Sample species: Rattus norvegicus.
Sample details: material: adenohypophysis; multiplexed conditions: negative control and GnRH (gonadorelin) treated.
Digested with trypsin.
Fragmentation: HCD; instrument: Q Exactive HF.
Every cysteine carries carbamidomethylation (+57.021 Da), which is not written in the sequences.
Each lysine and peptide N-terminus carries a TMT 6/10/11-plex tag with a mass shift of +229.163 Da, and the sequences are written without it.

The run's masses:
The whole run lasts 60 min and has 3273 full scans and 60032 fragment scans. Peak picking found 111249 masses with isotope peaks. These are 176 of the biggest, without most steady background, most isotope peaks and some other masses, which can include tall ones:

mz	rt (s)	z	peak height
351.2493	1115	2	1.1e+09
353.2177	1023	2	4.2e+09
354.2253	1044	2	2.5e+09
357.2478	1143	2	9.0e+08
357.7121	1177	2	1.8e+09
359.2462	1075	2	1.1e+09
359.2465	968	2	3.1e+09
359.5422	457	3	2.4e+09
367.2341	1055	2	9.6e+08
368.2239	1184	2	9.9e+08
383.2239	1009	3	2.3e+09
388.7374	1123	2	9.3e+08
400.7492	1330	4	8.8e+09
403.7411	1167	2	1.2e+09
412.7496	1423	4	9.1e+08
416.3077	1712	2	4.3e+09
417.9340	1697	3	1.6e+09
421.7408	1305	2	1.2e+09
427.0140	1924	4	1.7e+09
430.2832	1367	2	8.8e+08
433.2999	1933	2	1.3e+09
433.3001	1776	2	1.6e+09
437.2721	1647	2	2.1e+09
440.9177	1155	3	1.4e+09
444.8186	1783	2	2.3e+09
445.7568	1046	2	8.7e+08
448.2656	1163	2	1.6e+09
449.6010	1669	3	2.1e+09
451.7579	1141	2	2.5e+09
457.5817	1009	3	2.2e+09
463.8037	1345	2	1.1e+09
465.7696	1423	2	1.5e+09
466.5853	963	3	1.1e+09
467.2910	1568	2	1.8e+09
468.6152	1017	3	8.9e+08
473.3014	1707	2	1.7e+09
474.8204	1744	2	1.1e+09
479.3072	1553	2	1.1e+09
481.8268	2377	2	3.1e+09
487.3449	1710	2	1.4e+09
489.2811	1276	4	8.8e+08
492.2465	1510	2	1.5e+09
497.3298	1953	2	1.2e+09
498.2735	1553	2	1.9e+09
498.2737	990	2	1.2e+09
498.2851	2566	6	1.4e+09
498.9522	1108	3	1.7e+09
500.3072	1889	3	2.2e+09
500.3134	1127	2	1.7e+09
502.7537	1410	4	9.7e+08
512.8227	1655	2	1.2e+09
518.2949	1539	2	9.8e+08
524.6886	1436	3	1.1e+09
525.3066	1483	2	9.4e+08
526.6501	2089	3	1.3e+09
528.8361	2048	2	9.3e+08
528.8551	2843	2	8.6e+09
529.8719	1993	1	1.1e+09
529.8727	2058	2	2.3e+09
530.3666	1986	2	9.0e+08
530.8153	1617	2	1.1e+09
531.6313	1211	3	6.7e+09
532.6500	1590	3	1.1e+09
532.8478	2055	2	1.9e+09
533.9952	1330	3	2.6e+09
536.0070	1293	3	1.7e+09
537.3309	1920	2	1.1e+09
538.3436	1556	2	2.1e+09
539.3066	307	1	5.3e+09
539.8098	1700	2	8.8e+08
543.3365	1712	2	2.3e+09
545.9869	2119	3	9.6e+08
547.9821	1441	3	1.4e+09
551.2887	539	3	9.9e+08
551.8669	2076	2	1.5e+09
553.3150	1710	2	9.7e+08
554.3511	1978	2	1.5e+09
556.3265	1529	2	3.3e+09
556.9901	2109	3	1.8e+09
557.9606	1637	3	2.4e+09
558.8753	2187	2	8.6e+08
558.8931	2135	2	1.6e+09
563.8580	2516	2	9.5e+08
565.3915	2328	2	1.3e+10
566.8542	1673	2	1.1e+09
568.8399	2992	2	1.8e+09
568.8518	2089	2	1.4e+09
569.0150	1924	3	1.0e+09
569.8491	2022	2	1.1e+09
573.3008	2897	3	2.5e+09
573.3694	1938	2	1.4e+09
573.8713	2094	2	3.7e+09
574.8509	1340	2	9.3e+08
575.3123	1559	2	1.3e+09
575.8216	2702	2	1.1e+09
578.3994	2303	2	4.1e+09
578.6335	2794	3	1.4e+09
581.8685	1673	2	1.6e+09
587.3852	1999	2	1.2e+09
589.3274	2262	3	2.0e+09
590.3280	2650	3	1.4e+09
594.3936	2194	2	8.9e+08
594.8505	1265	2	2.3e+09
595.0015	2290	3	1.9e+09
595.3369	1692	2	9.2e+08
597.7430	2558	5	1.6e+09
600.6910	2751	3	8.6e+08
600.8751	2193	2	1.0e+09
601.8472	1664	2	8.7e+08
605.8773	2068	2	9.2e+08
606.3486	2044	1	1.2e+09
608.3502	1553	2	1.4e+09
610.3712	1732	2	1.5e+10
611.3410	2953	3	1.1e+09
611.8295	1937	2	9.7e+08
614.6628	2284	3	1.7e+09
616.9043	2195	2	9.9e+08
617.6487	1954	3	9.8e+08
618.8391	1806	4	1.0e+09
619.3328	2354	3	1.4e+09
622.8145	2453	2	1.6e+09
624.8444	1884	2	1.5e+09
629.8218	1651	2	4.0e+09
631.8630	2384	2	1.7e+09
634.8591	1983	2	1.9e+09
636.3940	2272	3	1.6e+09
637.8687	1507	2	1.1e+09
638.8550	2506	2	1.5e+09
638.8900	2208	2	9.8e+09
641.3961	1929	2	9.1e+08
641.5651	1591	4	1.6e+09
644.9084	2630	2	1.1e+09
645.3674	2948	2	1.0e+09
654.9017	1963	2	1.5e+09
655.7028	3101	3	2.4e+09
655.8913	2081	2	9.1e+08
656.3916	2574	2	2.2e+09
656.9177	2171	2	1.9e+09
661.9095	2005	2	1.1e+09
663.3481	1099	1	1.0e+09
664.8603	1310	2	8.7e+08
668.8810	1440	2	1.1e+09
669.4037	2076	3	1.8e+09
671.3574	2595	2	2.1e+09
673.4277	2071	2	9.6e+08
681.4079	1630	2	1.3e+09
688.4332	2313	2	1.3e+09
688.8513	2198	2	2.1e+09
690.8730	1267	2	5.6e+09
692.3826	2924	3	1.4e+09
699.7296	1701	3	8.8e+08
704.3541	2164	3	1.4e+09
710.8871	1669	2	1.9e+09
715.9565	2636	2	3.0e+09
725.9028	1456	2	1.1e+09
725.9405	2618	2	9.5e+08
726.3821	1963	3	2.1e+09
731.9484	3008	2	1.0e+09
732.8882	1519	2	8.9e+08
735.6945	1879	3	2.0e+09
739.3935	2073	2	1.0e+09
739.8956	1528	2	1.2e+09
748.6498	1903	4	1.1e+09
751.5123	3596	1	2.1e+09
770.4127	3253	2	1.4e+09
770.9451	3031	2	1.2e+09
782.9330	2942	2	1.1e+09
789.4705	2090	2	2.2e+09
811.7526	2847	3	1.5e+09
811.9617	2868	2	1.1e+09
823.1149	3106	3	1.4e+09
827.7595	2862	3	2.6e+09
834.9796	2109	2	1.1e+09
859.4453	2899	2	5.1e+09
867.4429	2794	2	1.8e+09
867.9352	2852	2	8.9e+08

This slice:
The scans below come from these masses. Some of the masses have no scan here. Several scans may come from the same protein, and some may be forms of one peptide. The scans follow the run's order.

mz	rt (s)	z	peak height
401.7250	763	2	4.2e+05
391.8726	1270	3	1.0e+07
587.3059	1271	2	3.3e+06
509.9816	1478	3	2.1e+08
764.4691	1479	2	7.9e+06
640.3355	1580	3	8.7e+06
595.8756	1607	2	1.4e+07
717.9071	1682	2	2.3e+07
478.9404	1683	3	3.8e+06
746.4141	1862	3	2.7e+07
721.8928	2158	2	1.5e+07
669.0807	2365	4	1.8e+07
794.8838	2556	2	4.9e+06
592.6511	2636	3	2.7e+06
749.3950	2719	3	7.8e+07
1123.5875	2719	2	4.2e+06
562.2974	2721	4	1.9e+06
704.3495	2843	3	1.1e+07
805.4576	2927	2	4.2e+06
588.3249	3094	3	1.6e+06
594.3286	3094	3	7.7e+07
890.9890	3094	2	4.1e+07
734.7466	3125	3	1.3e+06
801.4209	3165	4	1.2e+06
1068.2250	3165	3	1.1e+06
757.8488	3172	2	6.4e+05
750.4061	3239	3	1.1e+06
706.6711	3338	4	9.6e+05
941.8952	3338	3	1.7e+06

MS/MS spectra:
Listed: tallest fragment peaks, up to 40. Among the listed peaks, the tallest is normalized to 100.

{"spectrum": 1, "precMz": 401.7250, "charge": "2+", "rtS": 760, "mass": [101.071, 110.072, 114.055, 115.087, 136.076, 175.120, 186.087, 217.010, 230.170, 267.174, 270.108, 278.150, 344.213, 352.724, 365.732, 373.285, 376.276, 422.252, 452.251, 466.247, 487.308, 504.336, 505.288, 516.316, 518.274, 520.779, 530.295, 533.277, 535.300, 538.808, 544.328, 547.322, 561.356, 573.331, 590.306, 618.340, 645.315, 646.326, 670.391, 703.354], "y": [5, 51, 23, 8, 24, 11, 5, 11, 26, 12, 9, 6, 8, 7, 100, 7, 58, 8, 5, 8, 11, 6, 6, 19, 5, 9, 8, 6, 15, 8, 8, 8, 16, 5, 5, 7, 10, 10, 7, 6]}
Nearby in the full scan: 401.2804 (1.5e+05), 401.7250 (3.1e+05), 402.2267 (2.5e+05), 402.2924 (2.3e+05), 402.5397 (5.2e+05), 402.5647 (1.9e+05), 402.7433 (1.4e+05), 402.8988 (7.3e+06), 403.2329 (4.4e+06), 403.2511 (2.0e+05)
Marked peaks: no assignments
Likeliest peptide: no confident match

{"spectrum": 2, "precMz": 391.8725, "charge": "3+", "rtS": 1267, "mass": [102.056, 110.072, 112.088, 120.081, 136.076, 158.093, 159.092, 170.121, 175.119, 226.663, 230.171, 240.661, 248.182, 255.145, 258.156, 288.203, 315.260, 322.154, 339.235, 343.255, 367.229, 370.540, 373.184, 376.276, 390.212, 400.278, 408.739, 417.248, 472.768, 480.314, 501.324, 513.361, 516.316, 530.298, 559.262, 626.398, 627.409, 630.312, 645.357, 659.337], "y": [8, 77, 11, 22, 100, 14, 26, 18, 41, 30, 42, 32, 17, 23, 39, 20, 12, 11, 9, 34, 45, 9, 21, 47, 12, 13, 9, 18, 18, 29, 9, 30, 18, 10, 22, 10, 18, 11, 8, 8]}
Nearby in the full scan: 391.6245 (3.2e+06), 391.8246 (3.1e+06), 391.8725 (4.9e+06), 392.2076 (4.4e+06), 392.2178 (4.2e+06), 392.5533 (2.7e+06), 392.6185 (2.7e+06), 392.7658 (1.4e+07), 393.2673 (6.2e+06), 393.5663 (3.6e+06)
Marked peaks:
m/z 110.072: imm H
m/z 112.088: imm R-NH3
m/z 158.093: y1-NH3
m/z 159.092: imm W
m/z 175.119: y1
m/z 230.171: whole tag
m/z 240.661: b2(2+)
m/z 258.156: y2-CH4SO
m/z 315.260: a1
m/z 322.154: y2
m/z 343.255: b1
m/z 370.540: parent-CH4SO(3+)
m/z 373.184: y3-CH4SO
m/z 480.314: b2
m/z 559.262: y4-CH4SO
Likeliest peptide: IHAWDM[+15.9949]R (very likely, 95%)
Source protein: Thimet oligopeptidase (Thop1, P24155)

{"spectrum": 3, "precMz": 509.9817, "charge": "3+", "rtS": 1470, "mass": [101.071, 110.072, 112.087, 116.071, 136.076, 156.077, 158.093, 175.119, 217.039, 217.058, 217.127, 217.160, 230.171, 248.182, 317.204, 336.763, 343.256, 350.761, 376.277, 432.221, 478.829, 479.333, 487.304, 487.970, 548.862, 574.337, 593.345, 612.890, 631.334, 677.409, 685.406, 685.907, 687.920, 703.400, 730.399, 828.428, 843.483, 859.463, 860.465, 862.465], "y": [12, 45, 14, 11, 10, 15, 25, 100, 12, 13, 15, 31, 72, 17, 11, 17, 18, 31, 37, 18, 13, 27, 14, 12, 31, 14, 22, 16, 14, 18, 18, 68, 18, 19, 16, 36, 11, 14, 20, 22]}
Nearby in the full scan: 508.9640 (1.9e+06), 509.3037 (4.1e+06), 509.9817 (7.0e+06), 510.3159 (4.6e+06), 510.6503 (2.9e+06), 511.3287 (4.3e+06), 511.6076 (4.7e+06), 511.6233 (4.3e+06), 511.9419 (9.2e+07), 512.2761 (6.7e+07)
Marked peaks:
m/z 101.071: imm Q
m/z 112.087: imm R-NH3
m/z 158.093: y1-NH3
m/z 175.119: y1
m/z 230.171: whole tag
m/z 343.256: b1
m/z 350.761: b2(2+)
m/z 432.221: y3
m/z 548.862: b6(2+)
m/z 593.345: y8(2+)
m/z 612.890: b7(2+)
m/z 677.409: b8(2+)
m/z 828.428: y7
Likeliest peptide: LKPLGEQER (near certain, 99%)
Source protein: Thimet oligopeptidase (Thop1, P24155)

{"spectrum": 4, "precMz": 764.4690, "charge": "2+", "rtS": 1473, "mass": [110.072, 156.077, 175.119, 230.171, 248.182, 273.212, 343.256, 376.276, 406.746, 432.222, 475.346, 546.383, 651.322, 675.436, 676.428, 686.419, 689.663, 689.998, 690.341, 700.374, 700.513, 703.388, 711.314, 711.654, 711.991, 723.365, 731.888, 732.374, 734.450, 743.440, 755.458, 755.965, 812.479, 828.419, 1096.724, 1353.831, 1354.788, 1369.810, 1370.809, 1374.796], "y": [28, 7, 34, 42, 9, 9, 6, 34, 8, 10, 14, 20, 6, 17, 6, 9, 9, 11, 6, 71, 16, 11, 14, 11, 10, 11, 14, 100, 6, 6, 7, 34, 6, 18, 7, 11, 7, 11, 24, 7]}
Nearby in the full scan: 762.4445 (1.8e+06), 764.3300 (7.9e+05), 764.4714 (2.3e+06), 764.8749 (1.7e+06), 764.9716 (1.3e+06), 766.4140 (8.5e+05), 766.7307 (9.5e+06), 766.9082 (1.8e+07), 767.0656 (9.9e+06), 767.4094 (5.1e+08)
The same neutral mass as scan 3, in a different charge state and at about the same time. Shared peaks include that scan's b1, y1, y3 and y7.
Marked peaks:
m/z 175.119: y1
m/z 230.171: whole tag
m/z 343.256: b1
m/z 432.222: y3
m/z 700.513: b2
m/z 755.458: parent-H2O(2+)
m/z 755.965: parent-NH3(2+)
m/z 828.419: y7
m/z 1096.724: b6
m/z 1353.831: b8
Likeliest peptide: LKPLGEQER (near certain, 98%)
Source protein: Thimet oligopeptidase (Thop1, P24155)

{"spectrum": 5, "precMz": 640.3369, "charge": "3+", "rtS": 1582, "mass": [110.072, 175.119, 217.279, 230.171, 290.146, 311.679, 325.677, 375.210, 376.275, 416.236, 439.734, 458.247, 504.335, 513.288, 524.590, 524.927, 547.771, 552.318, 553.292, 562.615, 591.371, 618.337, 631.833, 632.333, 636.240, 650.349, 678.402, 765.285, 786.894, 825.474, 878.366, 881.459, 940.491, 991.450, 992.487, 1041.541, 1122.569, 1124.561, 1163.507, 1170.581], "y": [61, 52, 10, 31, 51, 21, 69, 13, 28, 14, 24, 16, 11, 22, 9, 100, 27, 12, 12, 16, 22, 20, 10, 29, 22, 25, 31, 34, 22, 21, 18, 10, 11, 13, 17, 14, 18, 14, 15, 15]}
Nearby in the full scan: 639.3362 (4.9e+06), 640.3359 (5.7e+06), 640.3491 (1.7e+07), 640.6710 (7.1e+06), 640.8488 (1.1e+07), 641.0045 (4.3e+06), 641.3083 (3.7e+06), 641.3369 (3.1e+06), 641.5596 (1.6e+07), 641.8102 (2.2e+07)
Marked peaks:
m/z 110.072: imm H
m/z 230.171: whole tag
m/z 325.677: b4(2+)
m/z 375.210: b5(2+)
m/z 376.275: y1
m/z 416.236: b2
m/z 439.734: b6(2+)
m/z 504.335: y2
m/z 513.288: b3
m/z 547.771: b8(2+)
m/z 591.371: y3
m/z 632.333: b4-H2O
m/z 650.349: b4
m/z 678.402: y4
m/z 825.474: y5
m/z 940.491: y6
m/z 1041.541: y7
m/z 1170.581: y8
Likeliest peptide: DAPHVETDFSSQK (near certain, 99%)
Source protein: Angiopoietin-1 (Angpt1, F1LSB2)

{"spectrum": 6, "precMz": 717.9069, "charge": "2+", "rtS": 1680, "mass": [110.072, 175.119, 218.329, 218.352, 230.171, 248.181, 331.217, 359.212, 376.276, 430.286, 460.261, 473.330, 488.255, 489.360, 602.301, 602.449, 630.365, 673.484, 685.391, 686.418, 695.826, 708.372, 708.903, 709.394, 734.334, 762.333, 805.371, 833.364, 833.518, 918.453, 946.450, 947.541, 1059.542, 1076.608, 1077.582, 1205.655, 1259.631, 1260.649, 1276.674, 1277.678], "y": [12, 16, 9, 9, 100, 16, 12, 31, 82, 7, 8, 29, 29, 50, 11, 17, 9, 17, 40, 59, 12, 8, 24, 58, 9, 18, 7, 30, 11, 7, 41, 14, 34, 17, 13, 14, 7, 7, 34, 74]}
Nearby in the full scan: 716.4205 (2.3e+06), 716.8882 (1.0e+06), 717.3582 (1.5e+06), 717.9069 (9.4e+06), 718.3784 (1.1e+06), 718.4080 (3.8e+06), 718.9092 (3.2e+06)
Marked peaks:
m/z 230.171: whole tag
m/z 331.217: a1
m/z 359.212: b1
m/z 376.276: y1
m/z 460.261: a2
m/z 488.255: b2
m/z 489.360: y2
m/z 602.301: b3
m/z 602.449: y3
m/z 673.484: y4
m/z 708.903: parent-H2O(2+)
m/z 709.394: parent-NH3(2+)
m/z 734.334: a4
m/z 762.333: b4
m/z 805.371: a5
m/z 833.364: b5
m/z 833.518: y5
m/z 918.453: a6
m/z 946.450: b6
m/z 947.541: y6
m/z 1059.542: b7
m/z 1076.608: y7
Likeliest peptide: EENCAILK (near certain, 99%)
Source protein: Thimet oligopeptidase (Thop1, P24155)

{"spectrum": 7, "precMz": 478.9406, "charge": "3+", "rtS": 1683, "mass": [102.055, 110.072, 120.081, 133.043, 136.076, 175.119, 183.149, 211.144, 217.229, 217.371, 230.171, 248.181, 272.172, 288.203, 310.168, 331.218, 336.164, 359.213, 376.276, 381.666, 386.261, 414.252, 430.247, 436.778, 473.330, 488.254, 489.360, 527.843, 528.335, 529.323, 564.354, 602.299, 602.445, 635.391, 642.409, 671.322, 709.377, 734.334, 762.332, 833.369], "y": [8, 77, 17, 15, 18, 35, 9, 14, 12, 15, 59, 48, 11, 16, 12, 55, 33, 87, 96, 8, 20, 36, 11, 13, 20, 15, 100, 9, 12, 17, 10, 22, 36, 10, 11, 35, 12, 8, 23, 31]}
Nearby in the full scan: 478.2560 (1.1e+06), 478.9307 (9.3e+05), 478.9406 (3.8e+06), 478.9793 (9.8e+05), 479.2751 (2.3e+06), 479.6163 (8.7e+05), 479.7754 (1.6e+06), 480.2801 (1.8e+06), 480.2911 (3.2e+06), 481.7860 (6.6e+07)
The same neutral mass as scan 6, at another charge and at about the same time. Recurring here: scan 6's b1, b2, b3, b4, b5, y1, y2 and y3.
Marked peaks:
m/z 102.055: imm E
m/z 133.043: imm C(cam)
m/z 230.171: whole tag
m/z 331.218: a1
m/z 359.213: b1
m/z 376.276: y1
m/z 488.254: b2
m/z 489.360: y2
m/z 602.299: b3
m/z 602.445: y3
m/z 734.334: a4
m/z 762.332: b4
m/z 833.369: b5
Likeliest peptide: EENCAILK (near certain, 99%)
Source protein: Thimet oligopeptidase (Thop1, P24155)

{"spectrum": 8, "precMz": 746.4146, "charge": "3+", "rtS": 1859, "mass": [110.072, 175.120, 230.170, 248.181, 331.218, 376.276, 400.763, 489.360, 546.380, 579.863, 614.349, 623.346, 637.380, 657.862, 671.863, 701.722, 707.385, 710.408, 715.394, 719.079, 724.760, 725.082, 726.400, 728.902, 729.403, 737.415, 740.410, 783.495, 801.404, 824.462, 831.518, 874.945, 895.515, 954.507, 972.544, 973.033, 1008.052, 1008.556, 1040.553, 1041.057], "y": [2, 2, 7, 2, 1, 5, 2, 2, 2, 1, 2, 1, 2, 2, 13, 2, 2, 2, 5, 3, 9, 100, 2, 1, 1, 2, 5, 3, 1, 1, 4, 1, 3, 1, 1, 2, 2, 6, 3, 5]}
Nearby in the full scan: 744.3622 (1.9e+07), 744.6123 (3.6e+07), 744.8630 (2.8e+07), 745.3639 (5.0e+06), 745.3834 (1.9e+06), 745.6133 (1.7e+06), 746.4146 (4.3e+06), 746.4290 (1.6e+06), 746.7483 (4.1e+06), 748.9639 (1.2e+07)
Marked peaks:
m/z 230.170: whole tag
m/z 331.218: b1
m/z 376.276: y1
m/z 400.763: b5(2+)
m/z 489.360: y2
m/z 614.349: b10(2+)
m/z 671.863: b11(2+)
m/z 707.385: b12(2+)
m/z 725.082: parent-CH4SO(3+)
m/z 740.410: parent-H2O(3+)
m/z 783.495: b5-NH3
m/z 831.518: y6-CH4SO
m/z 874.945: b15(2+)
m/z 895.515: y6
Likeliest peptide: TSILRPGGSEDASTM[+15.9949]LK (near certain, 99%)
Source protein: Thimet oligopeptidase (Thop1, P24155)

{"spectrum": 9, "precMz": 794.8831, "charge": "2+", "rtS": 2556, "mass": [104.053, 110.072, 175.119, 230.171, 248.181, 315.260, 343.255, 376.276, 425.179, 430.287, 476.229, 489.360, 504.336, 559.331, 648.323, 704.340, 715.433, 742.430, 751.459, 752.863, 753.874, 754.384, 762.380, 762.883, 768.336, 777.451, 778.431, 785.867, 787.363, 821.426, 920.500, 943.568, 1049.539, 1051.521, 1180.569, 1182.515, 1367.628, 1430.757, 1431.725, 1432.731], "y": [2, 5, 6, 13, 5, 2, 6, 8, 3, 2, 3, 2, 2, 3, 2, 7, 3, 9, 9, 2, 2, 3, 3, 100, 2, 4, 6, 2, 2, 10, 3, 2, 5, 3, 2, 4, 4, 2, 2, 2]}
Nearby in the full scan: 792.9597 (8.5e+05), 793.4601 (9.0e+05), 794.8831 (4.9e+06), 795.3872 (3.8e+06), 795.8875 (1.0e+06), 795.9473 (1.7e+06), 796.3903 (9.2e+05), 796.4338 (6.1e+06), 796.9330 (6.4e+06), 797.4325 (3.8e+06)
Marked peaks:
m/z 104.053: imm M
m/z 175.119: y1
m/z 230.171: whole tag
m/z 315.260: a1
m/z 343.255: b1
m/z 430.287: b2
m/z 476.229: y4-CH4SO
m/z 559.331: b3
m/z 704.340: y6-CH4SO
m/z 762.883: parent-CH4SO(2+)
m/z 768.336: y6
m/z 821.426: b5
m/z 920.500: b6
m/z 1049.539: b7
m/z 1180.569: b8
m/z 1182.515: y10-CH4SO
Likeliest peptide: LSEFDVEMSM[+15.9949]R (likely, 80%); else LSEFDVEM[+15.9949]SMR (long shot, 15%)
Same sequence; the site is what is uncertain.
Source protein: Thimet oligopeptidase (Thop1, P24155)

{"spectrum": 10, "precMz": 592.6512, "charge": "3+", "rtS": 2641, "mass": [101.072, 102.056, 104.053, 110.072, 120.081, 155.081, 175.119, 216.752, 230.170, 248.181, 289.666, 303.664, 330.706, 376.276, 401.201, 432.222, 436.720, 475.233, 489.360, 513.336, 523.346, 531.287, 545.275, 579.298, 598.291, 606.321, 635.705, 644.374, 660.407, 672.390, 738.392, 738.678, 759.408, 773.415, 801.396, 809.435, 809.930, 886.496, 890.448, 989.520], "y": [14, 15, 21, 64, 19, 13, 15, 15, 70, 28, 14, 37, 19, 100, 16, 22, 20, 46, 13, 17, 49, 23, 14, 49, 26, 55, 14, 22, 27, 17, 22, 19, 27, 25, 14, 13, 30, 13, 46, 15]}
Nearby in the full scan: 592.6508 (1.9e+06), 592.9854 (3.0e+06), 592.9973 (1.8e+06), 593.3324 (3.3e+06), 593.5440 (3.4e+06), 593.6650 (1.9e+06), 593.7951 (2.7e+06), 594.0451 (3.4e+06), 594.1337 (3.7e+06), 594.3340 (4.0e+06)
Marked peaks:
m/z 102.056: imm E
m/z 175.119: y1
m/z 230.170: whole tag
m/z 432.222: y4
m/z 531.287: y5
m/z 644.374: y6
m/z 773.415: y7
m/z 801.396: b6-H2O
m/z 886.496: y8
m/z 890.448: b7
Likeliest peptide: DNSTATALELVAGER (very likely, 90%)
Source protein: Structural maintenance of chromosomes protein (Smc2, D4A5Q2)

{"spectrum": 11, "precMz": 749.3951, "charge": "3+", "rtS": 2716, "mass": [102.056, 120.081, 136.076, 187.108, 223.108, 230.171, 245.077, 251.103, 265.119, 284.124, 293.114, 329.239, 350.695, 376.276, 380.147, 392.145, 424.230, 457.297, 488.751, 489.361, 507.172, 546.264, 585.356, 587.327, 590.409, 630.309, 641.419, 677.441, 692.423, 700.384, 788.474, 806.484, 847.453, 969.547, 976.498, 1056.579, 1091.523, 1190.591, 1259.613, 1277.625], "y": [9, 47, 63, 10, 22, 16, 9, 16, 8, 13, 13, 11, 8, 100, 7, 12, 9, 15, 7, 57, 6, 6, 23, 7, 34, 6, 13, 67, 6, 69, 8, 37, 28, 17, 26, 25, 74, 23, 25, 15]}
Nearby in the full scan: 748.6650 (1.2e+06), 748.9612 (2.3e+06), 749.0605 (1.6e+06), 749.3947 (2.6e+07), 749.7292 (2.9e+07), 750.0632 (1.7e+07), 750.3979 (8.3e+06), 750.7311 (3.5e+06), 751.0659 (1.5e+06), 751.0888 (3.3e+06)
Marked peaks:
m/z 102.056: imm E
m/z 120.081: imm F
m/z 136.076: imm Y
m/z 187.108: internal VS
m/z 223.108: internal SY-CO
m/z 230.171: whole tag
m/z 245.077: internal ED
m/z 251.103: internal SY
m/z 265.119: internal YE-CO
m/z 293.114: internal YE
m/z 329.239: b1
m/z 376.276: y1
m/z 380.147: internal SYE
m/z 392.145: internal DFE
m/z 457.297: b3
m/z 489.361: y2
m/z 507.172: internal DFED
m/z 585.356: b4
m/z 590.409: y3
m/z 677.441: y4
m/z 700.384: b5
m/z 788.474: y5-H2O
m/z 806.484: y5
m/z 847.453: b6
m/z 969.547: y6
m/z 976.498: b7
m/z 1056.579: y7
m/z 1091.523: b8
m/z 1190.591: b9
m/z 1259.613: b10-H2O
m/z 1277.625: b10
Likeliest peptide: VGAQDFEDVSYESTLK (near certain, 99%)
Source protein: Thimet oligopeptidase (Thop1, P24155)

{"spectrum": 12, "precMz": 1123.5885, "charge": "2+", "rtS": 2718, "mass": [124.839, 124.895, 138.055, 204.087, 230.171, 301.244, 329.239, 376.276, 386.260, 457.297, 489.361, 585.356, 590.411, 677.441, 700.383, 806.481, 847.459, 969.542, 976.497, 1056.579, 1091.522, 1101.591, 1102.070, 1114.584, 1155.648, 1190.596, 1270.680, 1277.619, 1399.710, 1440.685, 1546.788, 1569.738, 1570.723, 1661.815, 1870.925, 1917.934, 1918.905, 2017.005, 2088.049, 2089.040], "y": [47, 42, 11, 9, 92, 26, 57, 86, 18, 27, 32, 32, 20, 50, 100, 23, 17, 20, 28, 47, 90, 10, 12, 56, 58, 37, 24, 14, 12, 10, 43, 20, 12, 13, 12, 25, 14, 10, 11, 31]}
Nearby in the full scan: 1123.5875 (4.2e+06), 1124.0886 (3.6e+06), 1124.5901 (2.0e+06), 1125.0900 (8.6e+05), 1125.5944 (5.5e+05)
Same neutral mass as scan 11, at another charge and at about the same time. Recurring here: that scan's b10, y1, y2, y3, y4, y5, y6 and y7.
Marked peaks:
m/z 230.171: whole tag
m/z 301.244: a1
m/z 329.239: b1
m/z 376.276: y1
m/z 386.260: b2
m/z 457.297: b3
m/z 489.361: y2
m/z 585.356: b4
m/z 590.411: y3
m/z 677.441: y4
m/z 700.383: b5
m/z 806.481: y5
m/z 847.459: b6
m/z 969.542: y6
m/z 976.497: b7
m/z 1056.579: y7
m/z 1091.522: b8
m/z 1114.584: parent-H2O(2+)
m/z 1155.648: y8
m/z 1190.596: b9
m/z 1270.680: y9
m/z 1277.619: b10
m/z 1399.710: y10
m/z 1440.685: b11
m/z 1546.788: y11
m/z 1569.738: b12
m/z 1661.815: y12
m/z 1917.934: y15
Likeliest peptide: VGAQDFEDVSYESTLK (near certain, 99%)
Source protein: Thimet oligopeptidase (Thop1, P24155)

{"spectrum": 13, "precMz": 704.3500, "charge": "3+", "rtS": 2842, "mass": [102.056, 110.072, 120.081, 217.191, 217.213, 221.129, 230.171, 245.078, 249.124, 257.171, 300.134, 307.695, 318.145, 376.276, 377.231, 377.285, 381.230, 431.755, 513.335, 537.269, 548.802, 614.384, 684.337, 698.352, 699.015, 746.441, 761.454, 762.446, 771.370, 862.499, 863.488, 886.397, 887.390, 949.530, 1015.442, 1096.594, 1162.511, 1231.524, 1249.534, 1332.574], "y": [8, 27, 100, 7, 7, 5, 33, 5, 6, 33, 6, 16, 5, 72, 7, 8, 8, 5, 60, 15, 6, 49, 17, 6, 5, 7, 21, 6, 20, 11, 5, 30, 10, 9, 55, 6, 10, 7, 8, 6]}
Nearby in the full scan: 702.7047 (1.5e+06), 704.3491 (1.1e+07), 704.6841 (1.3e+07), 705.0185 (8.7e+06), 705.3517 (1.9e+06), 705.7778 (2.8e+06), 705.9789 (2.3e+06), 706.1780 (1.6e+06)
Marked peaks:
m/z 102.056: imm E
m/z 110.072: imm H
m/z 120.081: imm F
m/z 221.129: internal TF-CO
m/z 230.171: whole tag
m/z 245.078: internal N[+0.9840]E
m/z 249.124: internal TF
m/z 257.171: y2(2+)
m/z 307.695: y3(2+)
m/z 376.276: y1
m/z 381.230: y4(2+)
m/z 431.755: y5(2+)
m/z 513.335: y2
m/z 537.269: b2
m/z 548.802: y7(2+)
m/z 614.384: y3
m/z 684.337: b3
m/z 698.352: parent-H2O(3+)
m/z 761.454: y4
m/z 771.370: b4
m/z 862.499: y5
m/z 886.397: b5
m/z 949.530: y6
m/z 1015.442: b6
m/z 1096.594: y7
m/z 1162.511: b7
m/z 1231.524: b8-H2O
m/z 1249.534: b8
m/z 1332.574: b9-H2O
Likeliest peptide: FCFSN[+0.9840]EFSTFTHK (near certain, 99%)
Source protein: Transmembrane emp24 domain-containing protein 7 (Tmed7, D3ZTX0)

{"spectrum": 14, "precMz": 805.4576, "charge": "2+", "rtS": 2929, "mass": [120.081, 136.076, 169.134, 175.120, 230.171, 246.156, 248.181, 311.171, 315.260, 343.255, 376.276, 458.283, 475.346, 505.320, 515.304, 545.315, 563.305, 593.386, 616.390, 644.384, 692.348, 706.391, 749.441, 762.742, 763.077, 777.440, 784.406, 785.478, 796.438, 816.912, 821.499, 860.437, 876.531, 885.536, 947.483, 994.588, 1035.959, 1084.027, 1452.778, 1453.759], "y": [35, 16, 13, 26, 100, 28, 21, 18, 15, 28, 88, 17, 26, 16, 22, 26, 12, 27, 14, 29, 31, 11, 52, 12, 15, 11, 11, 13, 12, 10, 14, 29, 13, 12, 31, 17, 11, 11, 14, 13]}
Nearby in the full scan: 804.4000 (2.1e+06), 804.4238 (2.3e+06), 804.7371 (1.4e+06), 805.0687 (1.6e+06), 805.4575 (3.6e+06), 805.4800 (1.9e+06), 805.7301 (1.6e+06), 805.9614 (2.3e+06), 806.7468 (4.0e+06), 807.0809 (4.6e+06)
Marked peaks:
m/z 120.081: imm F
m/z 230.171: whole tag
m/z 315.260: a1
m/z 343.255: b1
m/z 376.276: y1
m/z 505.320: y2
m/z 515.304: b3
m/z 796.438: parent-H2O(2+)
Likeliest peptide: LGDFVNMVEK (toss-up, 55%)
Source protein: 60 kDa heat shock protein, mitochondrial (Hspd1, P63039), if the peptide is right

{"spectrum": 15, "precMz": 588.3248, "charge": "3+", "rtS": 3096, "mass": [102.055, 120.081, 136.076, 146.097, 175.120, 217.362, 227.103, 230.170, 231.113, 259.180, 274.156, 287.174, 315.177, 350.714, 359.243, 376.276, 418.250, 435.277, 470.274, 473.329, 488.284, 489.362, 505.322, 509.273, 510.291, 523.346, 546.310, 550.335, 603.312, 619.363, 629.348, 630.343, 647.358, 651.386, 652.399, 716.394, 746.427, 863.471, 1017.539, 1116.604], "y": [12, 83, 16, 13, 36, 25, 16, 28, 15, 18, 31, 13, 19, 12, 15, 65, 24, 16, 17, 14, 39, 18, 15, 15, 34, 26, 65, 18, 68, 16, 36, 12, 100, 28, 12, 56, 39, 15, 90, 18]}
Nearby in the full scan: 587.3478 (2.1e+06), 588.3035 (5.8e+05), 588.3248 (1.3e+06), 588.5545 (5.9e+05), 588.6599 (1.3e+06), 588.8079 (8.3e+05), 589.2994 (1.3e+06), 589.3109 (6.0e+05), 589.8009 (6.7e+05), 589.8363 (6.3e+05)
Marked peaks:
m/z 102.055: imm E
m/z 120.081: imm F
m/z 175.120: y1
m/z 230.170: whole tag
m/z 231.113: internal T[-18.0106]F
m/z 359.243: y3
m/z 418.250: b2
m/z 470.274: y4-H2O
m/z 488.284: y4
m/z 509.273: y9(2+)
m/z 546.310: b3
m/z 603.312: y5
m/z 619.363: a4
m/z 629.348: b4-H2O
m/z 647.358: b4
m/z 716.394: y6
m/z 746.427: b5
m/z 863.471: y7
m/z 1017.539: y9
m/z 1116.604: y10
Likeliest peptide: TSQTVAT[-18.0106]FLDELAR (very likely, 90%)
Source protein: Thimet oligopeptidase (Thop1, P24155)

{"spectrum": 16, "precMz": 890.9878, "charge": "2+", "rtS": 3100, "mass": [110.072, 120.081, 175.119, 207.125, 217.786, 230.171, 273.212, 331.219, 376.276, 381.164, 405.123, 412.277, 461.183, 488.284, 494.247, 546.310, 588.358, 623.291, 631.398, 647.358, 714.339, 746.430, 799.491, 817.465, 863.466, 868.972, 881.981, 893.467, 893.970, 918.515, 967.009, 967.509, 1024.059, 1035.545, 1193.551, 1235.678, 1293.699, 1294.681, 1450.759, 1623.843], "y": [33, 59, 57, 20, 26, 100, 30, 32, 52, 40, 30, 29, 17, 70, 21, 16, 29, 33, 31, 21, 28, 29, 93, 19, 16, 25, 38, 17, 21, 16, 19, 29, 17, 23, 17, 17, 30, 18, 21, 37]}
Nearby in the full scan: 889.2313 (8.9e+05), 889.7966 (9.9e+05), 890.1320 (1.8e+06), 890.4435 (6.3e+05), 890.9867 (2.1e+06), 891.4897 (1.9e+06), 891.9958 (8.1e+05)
Against scan 15, the neutral mass is about 18.01 Da heavier. Shared peaks include scan 15's b3, b4, b5, y1, y4 and y7. Moved by the same mass: scan 15's y9 to 1035.545.
Marked peaks:
m/z 120.081: imm F
m/z 175.119: y1
m/z 230.171: whole tag
m/z 331.219: b1
m/z 488.284: y4
m/z 546.310: b3
m/z 647.358: b4
m/z 746.430: b5
m/z 817.465: b6
m/z 863.466: y7
m/z 881.981: parent-H2O(2+)
m/z 918.515: b7
m/z 1035.545: y9
m/z 1235.678: y11
m/z 1293.699: b10
m/z 1450.759: y13
Likeliest peptide: TSQTVATFLDELAR (near certain, 99%)
Source protein: Thimet oligopeptidase (Thop1, P24155)

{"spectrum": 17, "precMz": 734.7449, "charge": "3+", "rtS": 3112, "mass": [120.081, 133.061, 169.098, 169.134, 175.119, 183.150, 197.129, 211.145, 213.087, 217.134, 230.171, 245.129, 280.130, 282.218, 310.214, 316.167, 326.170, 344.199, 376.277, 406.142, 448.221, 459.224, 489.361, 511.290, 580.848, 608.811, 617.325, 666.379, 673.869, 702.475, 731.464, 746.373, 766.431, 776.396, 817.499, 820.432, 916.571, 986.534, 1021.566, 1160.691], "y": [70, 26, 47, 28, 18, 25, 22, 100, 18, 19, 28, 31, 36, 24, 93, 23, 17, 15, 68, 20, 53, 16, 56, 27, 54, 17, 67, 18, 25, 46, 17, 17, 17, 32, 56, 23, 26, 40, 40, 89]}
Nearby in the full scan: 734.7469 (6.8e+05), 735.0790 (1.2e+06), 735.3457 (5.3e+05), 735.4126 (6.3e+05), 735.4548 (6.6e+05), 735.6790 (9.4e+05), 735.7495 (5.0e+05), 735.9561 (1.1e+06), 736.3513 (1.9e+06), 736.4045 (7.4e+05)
Marked peaks:
m/z 120.081: imm F
m/z 133.061: y1
m/z 230.171: whole tag
m/z 280.130: y2
m/z 310.214: internal VLP
m/z 316.167: internal PAF
m/z 326.170: internal PDL
m/z 448.221: y4
m/z 511.290: b8(2+)
m/z 608.811: b10-NH3(2+)
m/z 617.325: b10(2+)
m/z 666.379: b4
m/z 673.869: b11(2+)
m/z 1021.566: b8
Likeliest peptide: HIADLAGNPDLVLPVPAFN (very likely, 90%)
Source protein: Beta-enolase (Eno3, P15429)

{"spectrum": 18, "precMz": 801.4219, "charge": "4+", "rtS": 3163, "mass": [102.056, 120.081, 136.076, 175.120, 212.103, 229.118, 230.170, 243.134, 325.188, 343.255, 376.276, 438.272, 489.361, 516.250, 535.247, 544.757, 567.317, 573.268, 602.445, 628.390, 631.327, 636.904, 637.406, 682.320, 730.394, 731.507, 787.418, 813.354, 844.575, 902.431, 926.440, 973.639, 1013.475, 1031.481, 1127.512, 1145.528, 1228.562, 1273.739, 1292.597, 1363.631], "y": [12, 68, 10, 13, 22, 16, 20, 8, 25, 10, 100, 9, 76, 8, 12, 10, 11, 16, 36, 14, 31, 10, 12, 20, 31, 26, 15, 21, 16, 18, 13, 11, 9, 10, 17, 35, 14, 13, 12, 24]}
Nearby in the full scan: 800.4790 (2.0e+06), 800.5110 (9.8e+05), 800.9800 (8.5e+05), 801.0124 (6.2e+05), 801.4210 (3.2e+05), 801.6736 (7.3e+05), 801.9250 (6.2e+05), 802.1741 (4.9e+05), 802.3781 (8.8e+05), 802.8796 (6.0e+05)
Marked peaks:
m/z 102.056: imm E
m/z 120.081: imm F
m/z 212.103: internal PN
m/z 230.170: whole tag
m/z 243.134: internal LE
m/z 325.188: internal PNI
m/z 376.276: y1
m/z 438.272: internal PNIL
m/z 489.361: y2
m/z 567.317: internal PNILE
m/z 602.445: y3
m/z 631.327: b4
m/z 730.394: b5
m/z 787.418: b6
m/z 844.575: y5
m/z 902.431: b7
m/z 1013.475: b8-H2O
m/z 1031.481: b8
m/z 1127.512: b10-H2O
m/z 1145.528: b10
m/z 1273.739: y9
m/z 1292.597: b11
m/z 1363.631: b12
Likeliest peptide: DATNVGDEGGFAPNILENN[+0.9840]EALELLK (long shot, 35%); else DATNVGDEGGFAPNILEN[+0.9840]NEALELLK (long shot, 35%); else DATNVGDEGGFAPN[+0.9840]ILENNEALELLK (long shot, 15%); else DATNVGDEGGFAPNILENNEALELLK at M+1 (long shot, 10%)
Source protein: Beta-enolase (Eno3, P15429)

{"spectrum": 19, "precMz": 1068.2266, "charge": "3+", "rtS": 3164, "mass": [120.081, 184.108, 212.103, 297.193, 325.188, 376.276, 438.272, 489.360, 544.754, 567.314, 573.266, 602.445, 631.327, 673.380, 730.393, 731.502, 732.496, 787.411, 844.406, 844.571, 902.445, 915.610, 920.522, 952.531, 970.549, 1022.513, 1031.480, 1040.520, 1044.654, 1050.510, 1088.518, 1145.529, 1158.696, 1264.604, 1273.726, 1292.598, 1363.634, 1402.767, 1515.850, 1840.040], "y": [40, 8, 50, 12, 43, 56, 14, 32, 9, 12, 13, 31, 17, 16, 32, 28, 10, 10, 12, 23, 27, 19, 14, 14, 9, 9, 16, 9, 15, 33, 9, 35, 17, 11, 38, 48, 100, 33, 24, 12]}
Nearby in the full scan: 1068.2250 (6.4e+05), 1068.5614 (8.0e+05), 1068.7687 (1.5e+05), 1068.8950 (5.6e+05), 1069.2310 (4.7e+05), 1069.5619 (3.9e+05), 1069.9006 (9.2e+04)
Marked peaks:
m/z 120.081: imm F
m/z 184.108: internal PN-CO
m/z 212.103: internal PN
m/z 325.188: internal PNI
m/z 376.276: y1
m/z 438.272: internal PNIL
m/z 489.360: y2
m/z 567.314: internal PNILE
m/z 602.445: y3
m/z 631.327: b4
m/z 730.393: b5
m/z 787.411: b6
m/z 844.571: y5
m/z 902.445: b7
m/z 915.610: y6
m/z 920.522: y14(2+)
m/z 1031.480: b8
m/z 1044.654: y7
m/z 1088.518: b9
m/z 1145.529: b10
m/z 1158.696: y8
m/z 1264.604: a11
m/z 1273.726: y9
m/z 1292.598: b11
m/z 1363.634: b12
m/z 1402.767: y10
m/z 1515.850: y11
m/z 1840.040: y14
Likeliest peptide: DATNVGDEGGFAPNILEN[+0.9840]NEALELLK (very likely, 90%); else DATNVGDEGGFAPNILENN[+0.9840]EALELLK (long shot, 5%)
Same sequence; the site is what is uncertain.
Source protein: Beta-enolase (Eno3, P15429)

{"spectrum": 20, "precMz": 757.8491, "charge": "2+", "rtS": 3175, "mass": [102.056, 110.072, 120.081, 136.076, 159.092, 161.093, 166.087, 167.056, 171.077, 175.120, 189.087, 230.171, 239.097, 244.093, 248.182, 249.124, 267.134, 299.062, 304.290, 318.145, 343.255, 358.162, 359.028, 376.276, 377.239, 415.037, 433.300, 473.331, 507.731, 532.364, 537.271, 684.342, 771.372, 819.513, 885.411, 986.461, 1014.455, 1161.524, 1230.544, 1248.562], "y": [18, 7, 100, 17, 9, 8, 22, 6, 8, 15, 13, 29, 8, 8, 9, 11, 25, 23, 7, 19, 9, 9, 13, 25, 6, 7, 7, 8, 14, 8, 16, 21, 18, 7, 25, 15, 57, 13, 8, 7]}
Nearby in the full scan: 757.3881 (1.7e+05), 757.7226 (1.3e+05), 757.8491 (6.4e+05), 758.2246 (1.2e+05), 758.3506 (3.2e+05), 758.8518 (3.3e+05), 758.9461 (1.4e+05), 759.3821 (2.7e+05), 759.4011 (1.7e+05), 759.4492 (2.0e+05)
Relative to scan 13, the neutral mass is about 596.34 Da lighter. The peaks in common include scan 13's b2, b3 and b4.
Marked peaks:
m/z 102.056: imm E
m/z 120.081: imm F
m/z 161.093: internal ST-CO
m/z 166.087: y1
m/z 171.077: internal ST-H2O
m/z 189.087: internal ST
m/z 230.171: whole tag
m/z 244.093: internal NE
m/z 249.124: y2-H2O
m/z 267.134: y2
m/z 377.239: b1
m/z 537.271: b2
m/z 684.342: b3
m/z 771.372: b4
m/z 885.411: b5
m/z 986.461: a6
m/z 1014.455: b6
m/z 1161.524: b7
m/z 1230.544: b8-H2O
m/z 1248.562: b8
Likeliest peptide: FCFSNEFSTF (near certain, 99%)
Source protein: Transmembrane emp24 domain-containing protein 7 (Tmed7, D3ZTX0) (or a close relative)

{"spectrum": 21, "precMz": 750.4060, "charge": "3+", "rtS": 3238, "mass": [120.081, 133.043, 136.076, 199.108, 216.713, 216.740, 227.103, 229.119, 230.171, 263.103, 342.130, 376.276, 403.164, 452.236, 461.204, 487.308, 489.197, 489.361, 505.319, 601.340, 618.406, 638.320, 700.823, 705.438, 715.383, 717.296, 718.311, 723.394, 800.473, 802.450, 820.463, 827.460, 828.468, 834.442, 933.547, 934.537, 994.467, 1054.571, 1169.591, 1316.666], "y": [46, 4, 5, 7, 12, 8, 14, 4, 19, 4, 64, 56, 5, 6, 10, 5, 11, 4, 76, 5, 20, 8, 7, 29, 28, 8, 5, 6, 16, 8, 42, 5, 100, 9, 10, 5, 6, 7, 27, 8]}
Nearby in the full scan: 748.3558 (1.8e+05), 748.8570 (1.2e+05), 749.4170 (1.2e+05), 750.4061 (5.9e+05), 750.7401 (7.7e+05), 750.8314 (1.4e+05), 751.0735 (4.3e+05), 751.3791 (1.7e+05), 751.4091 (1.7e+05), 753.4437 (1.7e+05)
Marked peaks:
m/z 120.081: imm F
m/z 199.108: internal PE-CO
m/z 227.103: internal PE
m/z 229.119: internal LN[+0.9840]
m/z 230.171: whole tag
m/z 263.103: internal DF
m/z 342.130: internal PED
m/z 376.276: y1
m/z 487.308: y2-H2O
m/z 489.197: internal PEDF
m/z 505.319: y2
m/z 601.340: b3
m/z 618.406: y3
m/z 705.438: y4
m/z 715.383: b5
m/z 800.473: a6
m/z 802.450: y5-H2O
m/z 820.463: y5
m/z 828.468: b6
m/z 933.547: y6
m/z 1054.571: b8
m/z 1169.591: b9
m/z 1316.666: b10
Likeliest peptide: EELGGLPEDFLN[+0.9840]SLEK (near certain, 99%)
Source protein: Thimet oligopeptidase (Thop1, P24155)

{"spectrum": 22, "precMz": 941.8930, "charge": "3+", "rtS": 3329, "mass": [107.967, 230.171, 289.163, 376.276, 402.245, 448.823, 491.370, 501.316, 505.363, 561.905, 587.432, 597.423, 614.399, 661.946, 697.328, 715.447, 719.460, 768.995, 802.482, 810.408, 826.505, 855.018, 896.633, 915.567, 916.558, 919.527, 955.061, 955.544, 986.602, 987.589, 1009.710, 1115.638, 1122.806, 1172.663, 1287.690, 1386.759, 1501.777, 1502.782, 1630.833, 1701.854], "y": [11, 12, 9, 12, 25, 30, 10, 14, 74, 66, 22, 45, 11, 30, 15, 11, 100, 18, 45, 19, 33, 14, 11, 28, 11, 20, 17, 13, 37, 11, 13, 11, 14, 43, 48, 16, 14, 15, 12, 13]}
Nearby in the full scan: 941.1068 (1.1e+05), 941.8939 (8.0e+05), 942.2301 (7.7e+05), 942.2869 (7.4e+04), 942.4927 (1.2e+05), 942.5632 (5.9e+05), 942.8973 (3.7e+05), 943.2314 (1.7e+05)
Marked peaks:
m/z 230.171: whole tag
m/z 289.163: y2
m/z 402.245: y3
m/z 448.823: b4(2+)
m/z 501.316: y4
m/z 505.363: b5(2+)
m/z 561.905: b6(2+)
m/z 587.432: b1
m/z 597.423: b7(2+)
m/z 614.399: y5
m/z 661.946: b8(2+)
m/z 715.447: y6
m/z 719.460: b9(2+)
m/z 768.995: b10(2+)
m/z 802.482: y7
m/z 826.505: b11(2+)
m/z 855.018: b12(2+)
m/z 896.633: b4
m/z 915.567: y8
m/z 919.527: b13(2+)
m/z 955.061: b14(2+)
m/z 986.602: y9
m/z 1009.710: b5
m/z 1115.638: y10
m/z 1122.806: b6
m/z 1172.663: y11
m/z 1287.690: y12
m/z 1386.759: y13
m/z 1501.777: y14
m/z 1502.782: y14+i
m/z 1630.833: y15
m/z 1701.854: y16
Likeliest peptide: KPLVIIAEDVDGEALSTLVLNR (near certain, 99%)
Source protein: 60 kDa heat shock protein, mitochondrial (Hspd1, P63039)

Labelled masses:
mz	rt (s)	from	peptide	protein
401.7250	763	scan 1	unassigned	-
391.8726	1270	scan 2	IHAWDM[+15.9949]R	Thop1
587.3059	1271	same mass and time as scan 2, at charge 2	IHAWDM[+15.9949]R	Thop1
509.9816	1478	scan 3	LKPLGEQER	Thop1
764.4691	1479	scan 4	LKPLGEQER	Thop1
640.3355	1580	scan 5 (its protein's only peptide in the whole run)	DAPHVETDFSSQK	Angpt1 (rests on one peptide)
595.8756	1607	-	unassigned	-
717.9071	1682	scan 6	EENCAILK	Thop1
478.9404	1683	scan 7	EENCAILK	Thop1
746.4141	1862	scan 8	TSILRPGGSEDASTM[+15.9949]LK	Thop1
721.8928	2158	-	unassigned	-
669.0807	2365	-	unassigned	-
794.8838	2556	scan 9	LSEFDVEMSM[+15.9949]R (site uncertain)	Thop1
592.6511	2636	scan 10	DNSTATALELVAGER	Smc2
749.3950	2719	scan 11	VGAQDFEDVSYESTLK	Thop1
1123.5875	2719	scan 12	VGAQDFEDVSYESTLK	Thop1
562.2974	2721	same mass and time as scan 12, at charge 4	VGAQDFEDVSYESTLK	Thop1
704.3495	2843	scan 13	FCFSN[+0.9840]EFSTFTHK	Tmed7
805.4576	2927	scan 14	LGDFVNMVEK (uncertain)	Hspd1, if the peptide is right
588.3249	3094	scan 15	TSQTVAT[-18.0106]FLDELAR	Thop1
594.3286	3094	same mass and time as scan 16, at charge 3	TSQTVATFLDELAR	Thop1
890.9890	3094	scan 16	TSQTVATFLDELAR	Thop1
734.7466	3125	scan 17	HIADLAGNPDLVLPVPAFN	Eno3
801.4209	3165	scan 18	DATNVGDEGGFAPNILENN[+0.9840]EALELLK (modification uncertain)	Eno3
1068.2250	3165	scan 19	DATNVGDEGGFAPNILEN[+0.9840]NEALELLK (site uncertain)	Eno3
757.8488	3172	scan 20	FCFSNEFSTF	Tmed7 (or a close relative)
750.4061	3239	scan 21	EELGGLPEDFLN[+0.9840]SLEK	Thop1
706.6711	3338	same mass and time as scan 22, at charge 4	KPLVIIAEDVDGEALSTLVLNR	Hspd1
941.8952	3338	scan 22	KPLVIIAEDVDGEALSTLVLNR	Hspd1

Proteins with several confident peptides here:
- Scans 2, 3, 4, 6, 7, 8, 9, 11, 12, 15, 16 and 21: 8 peptides of Thimet oligopeptidase (Thop1, P24155). These scans cover residues 51-66, 105-115, 194-209, 250-257, 287-300, 302-310, 332-338 and 643-659 of its 687 residues.
- Scans 13 and 20: 2 peptides of Transmembrane emp24 domain-containing protein 7 (Tmed7, D3ZTX0). These scans cover residues 110-122 of its 226 residues. 1 of the peptides could also come from a close relative.
- Scans 17, 18 and 19: 2 peptides of Beta-enolase (Eno3, P15429). These scans cover residues 133-151 and 203-228 of its 434 residues.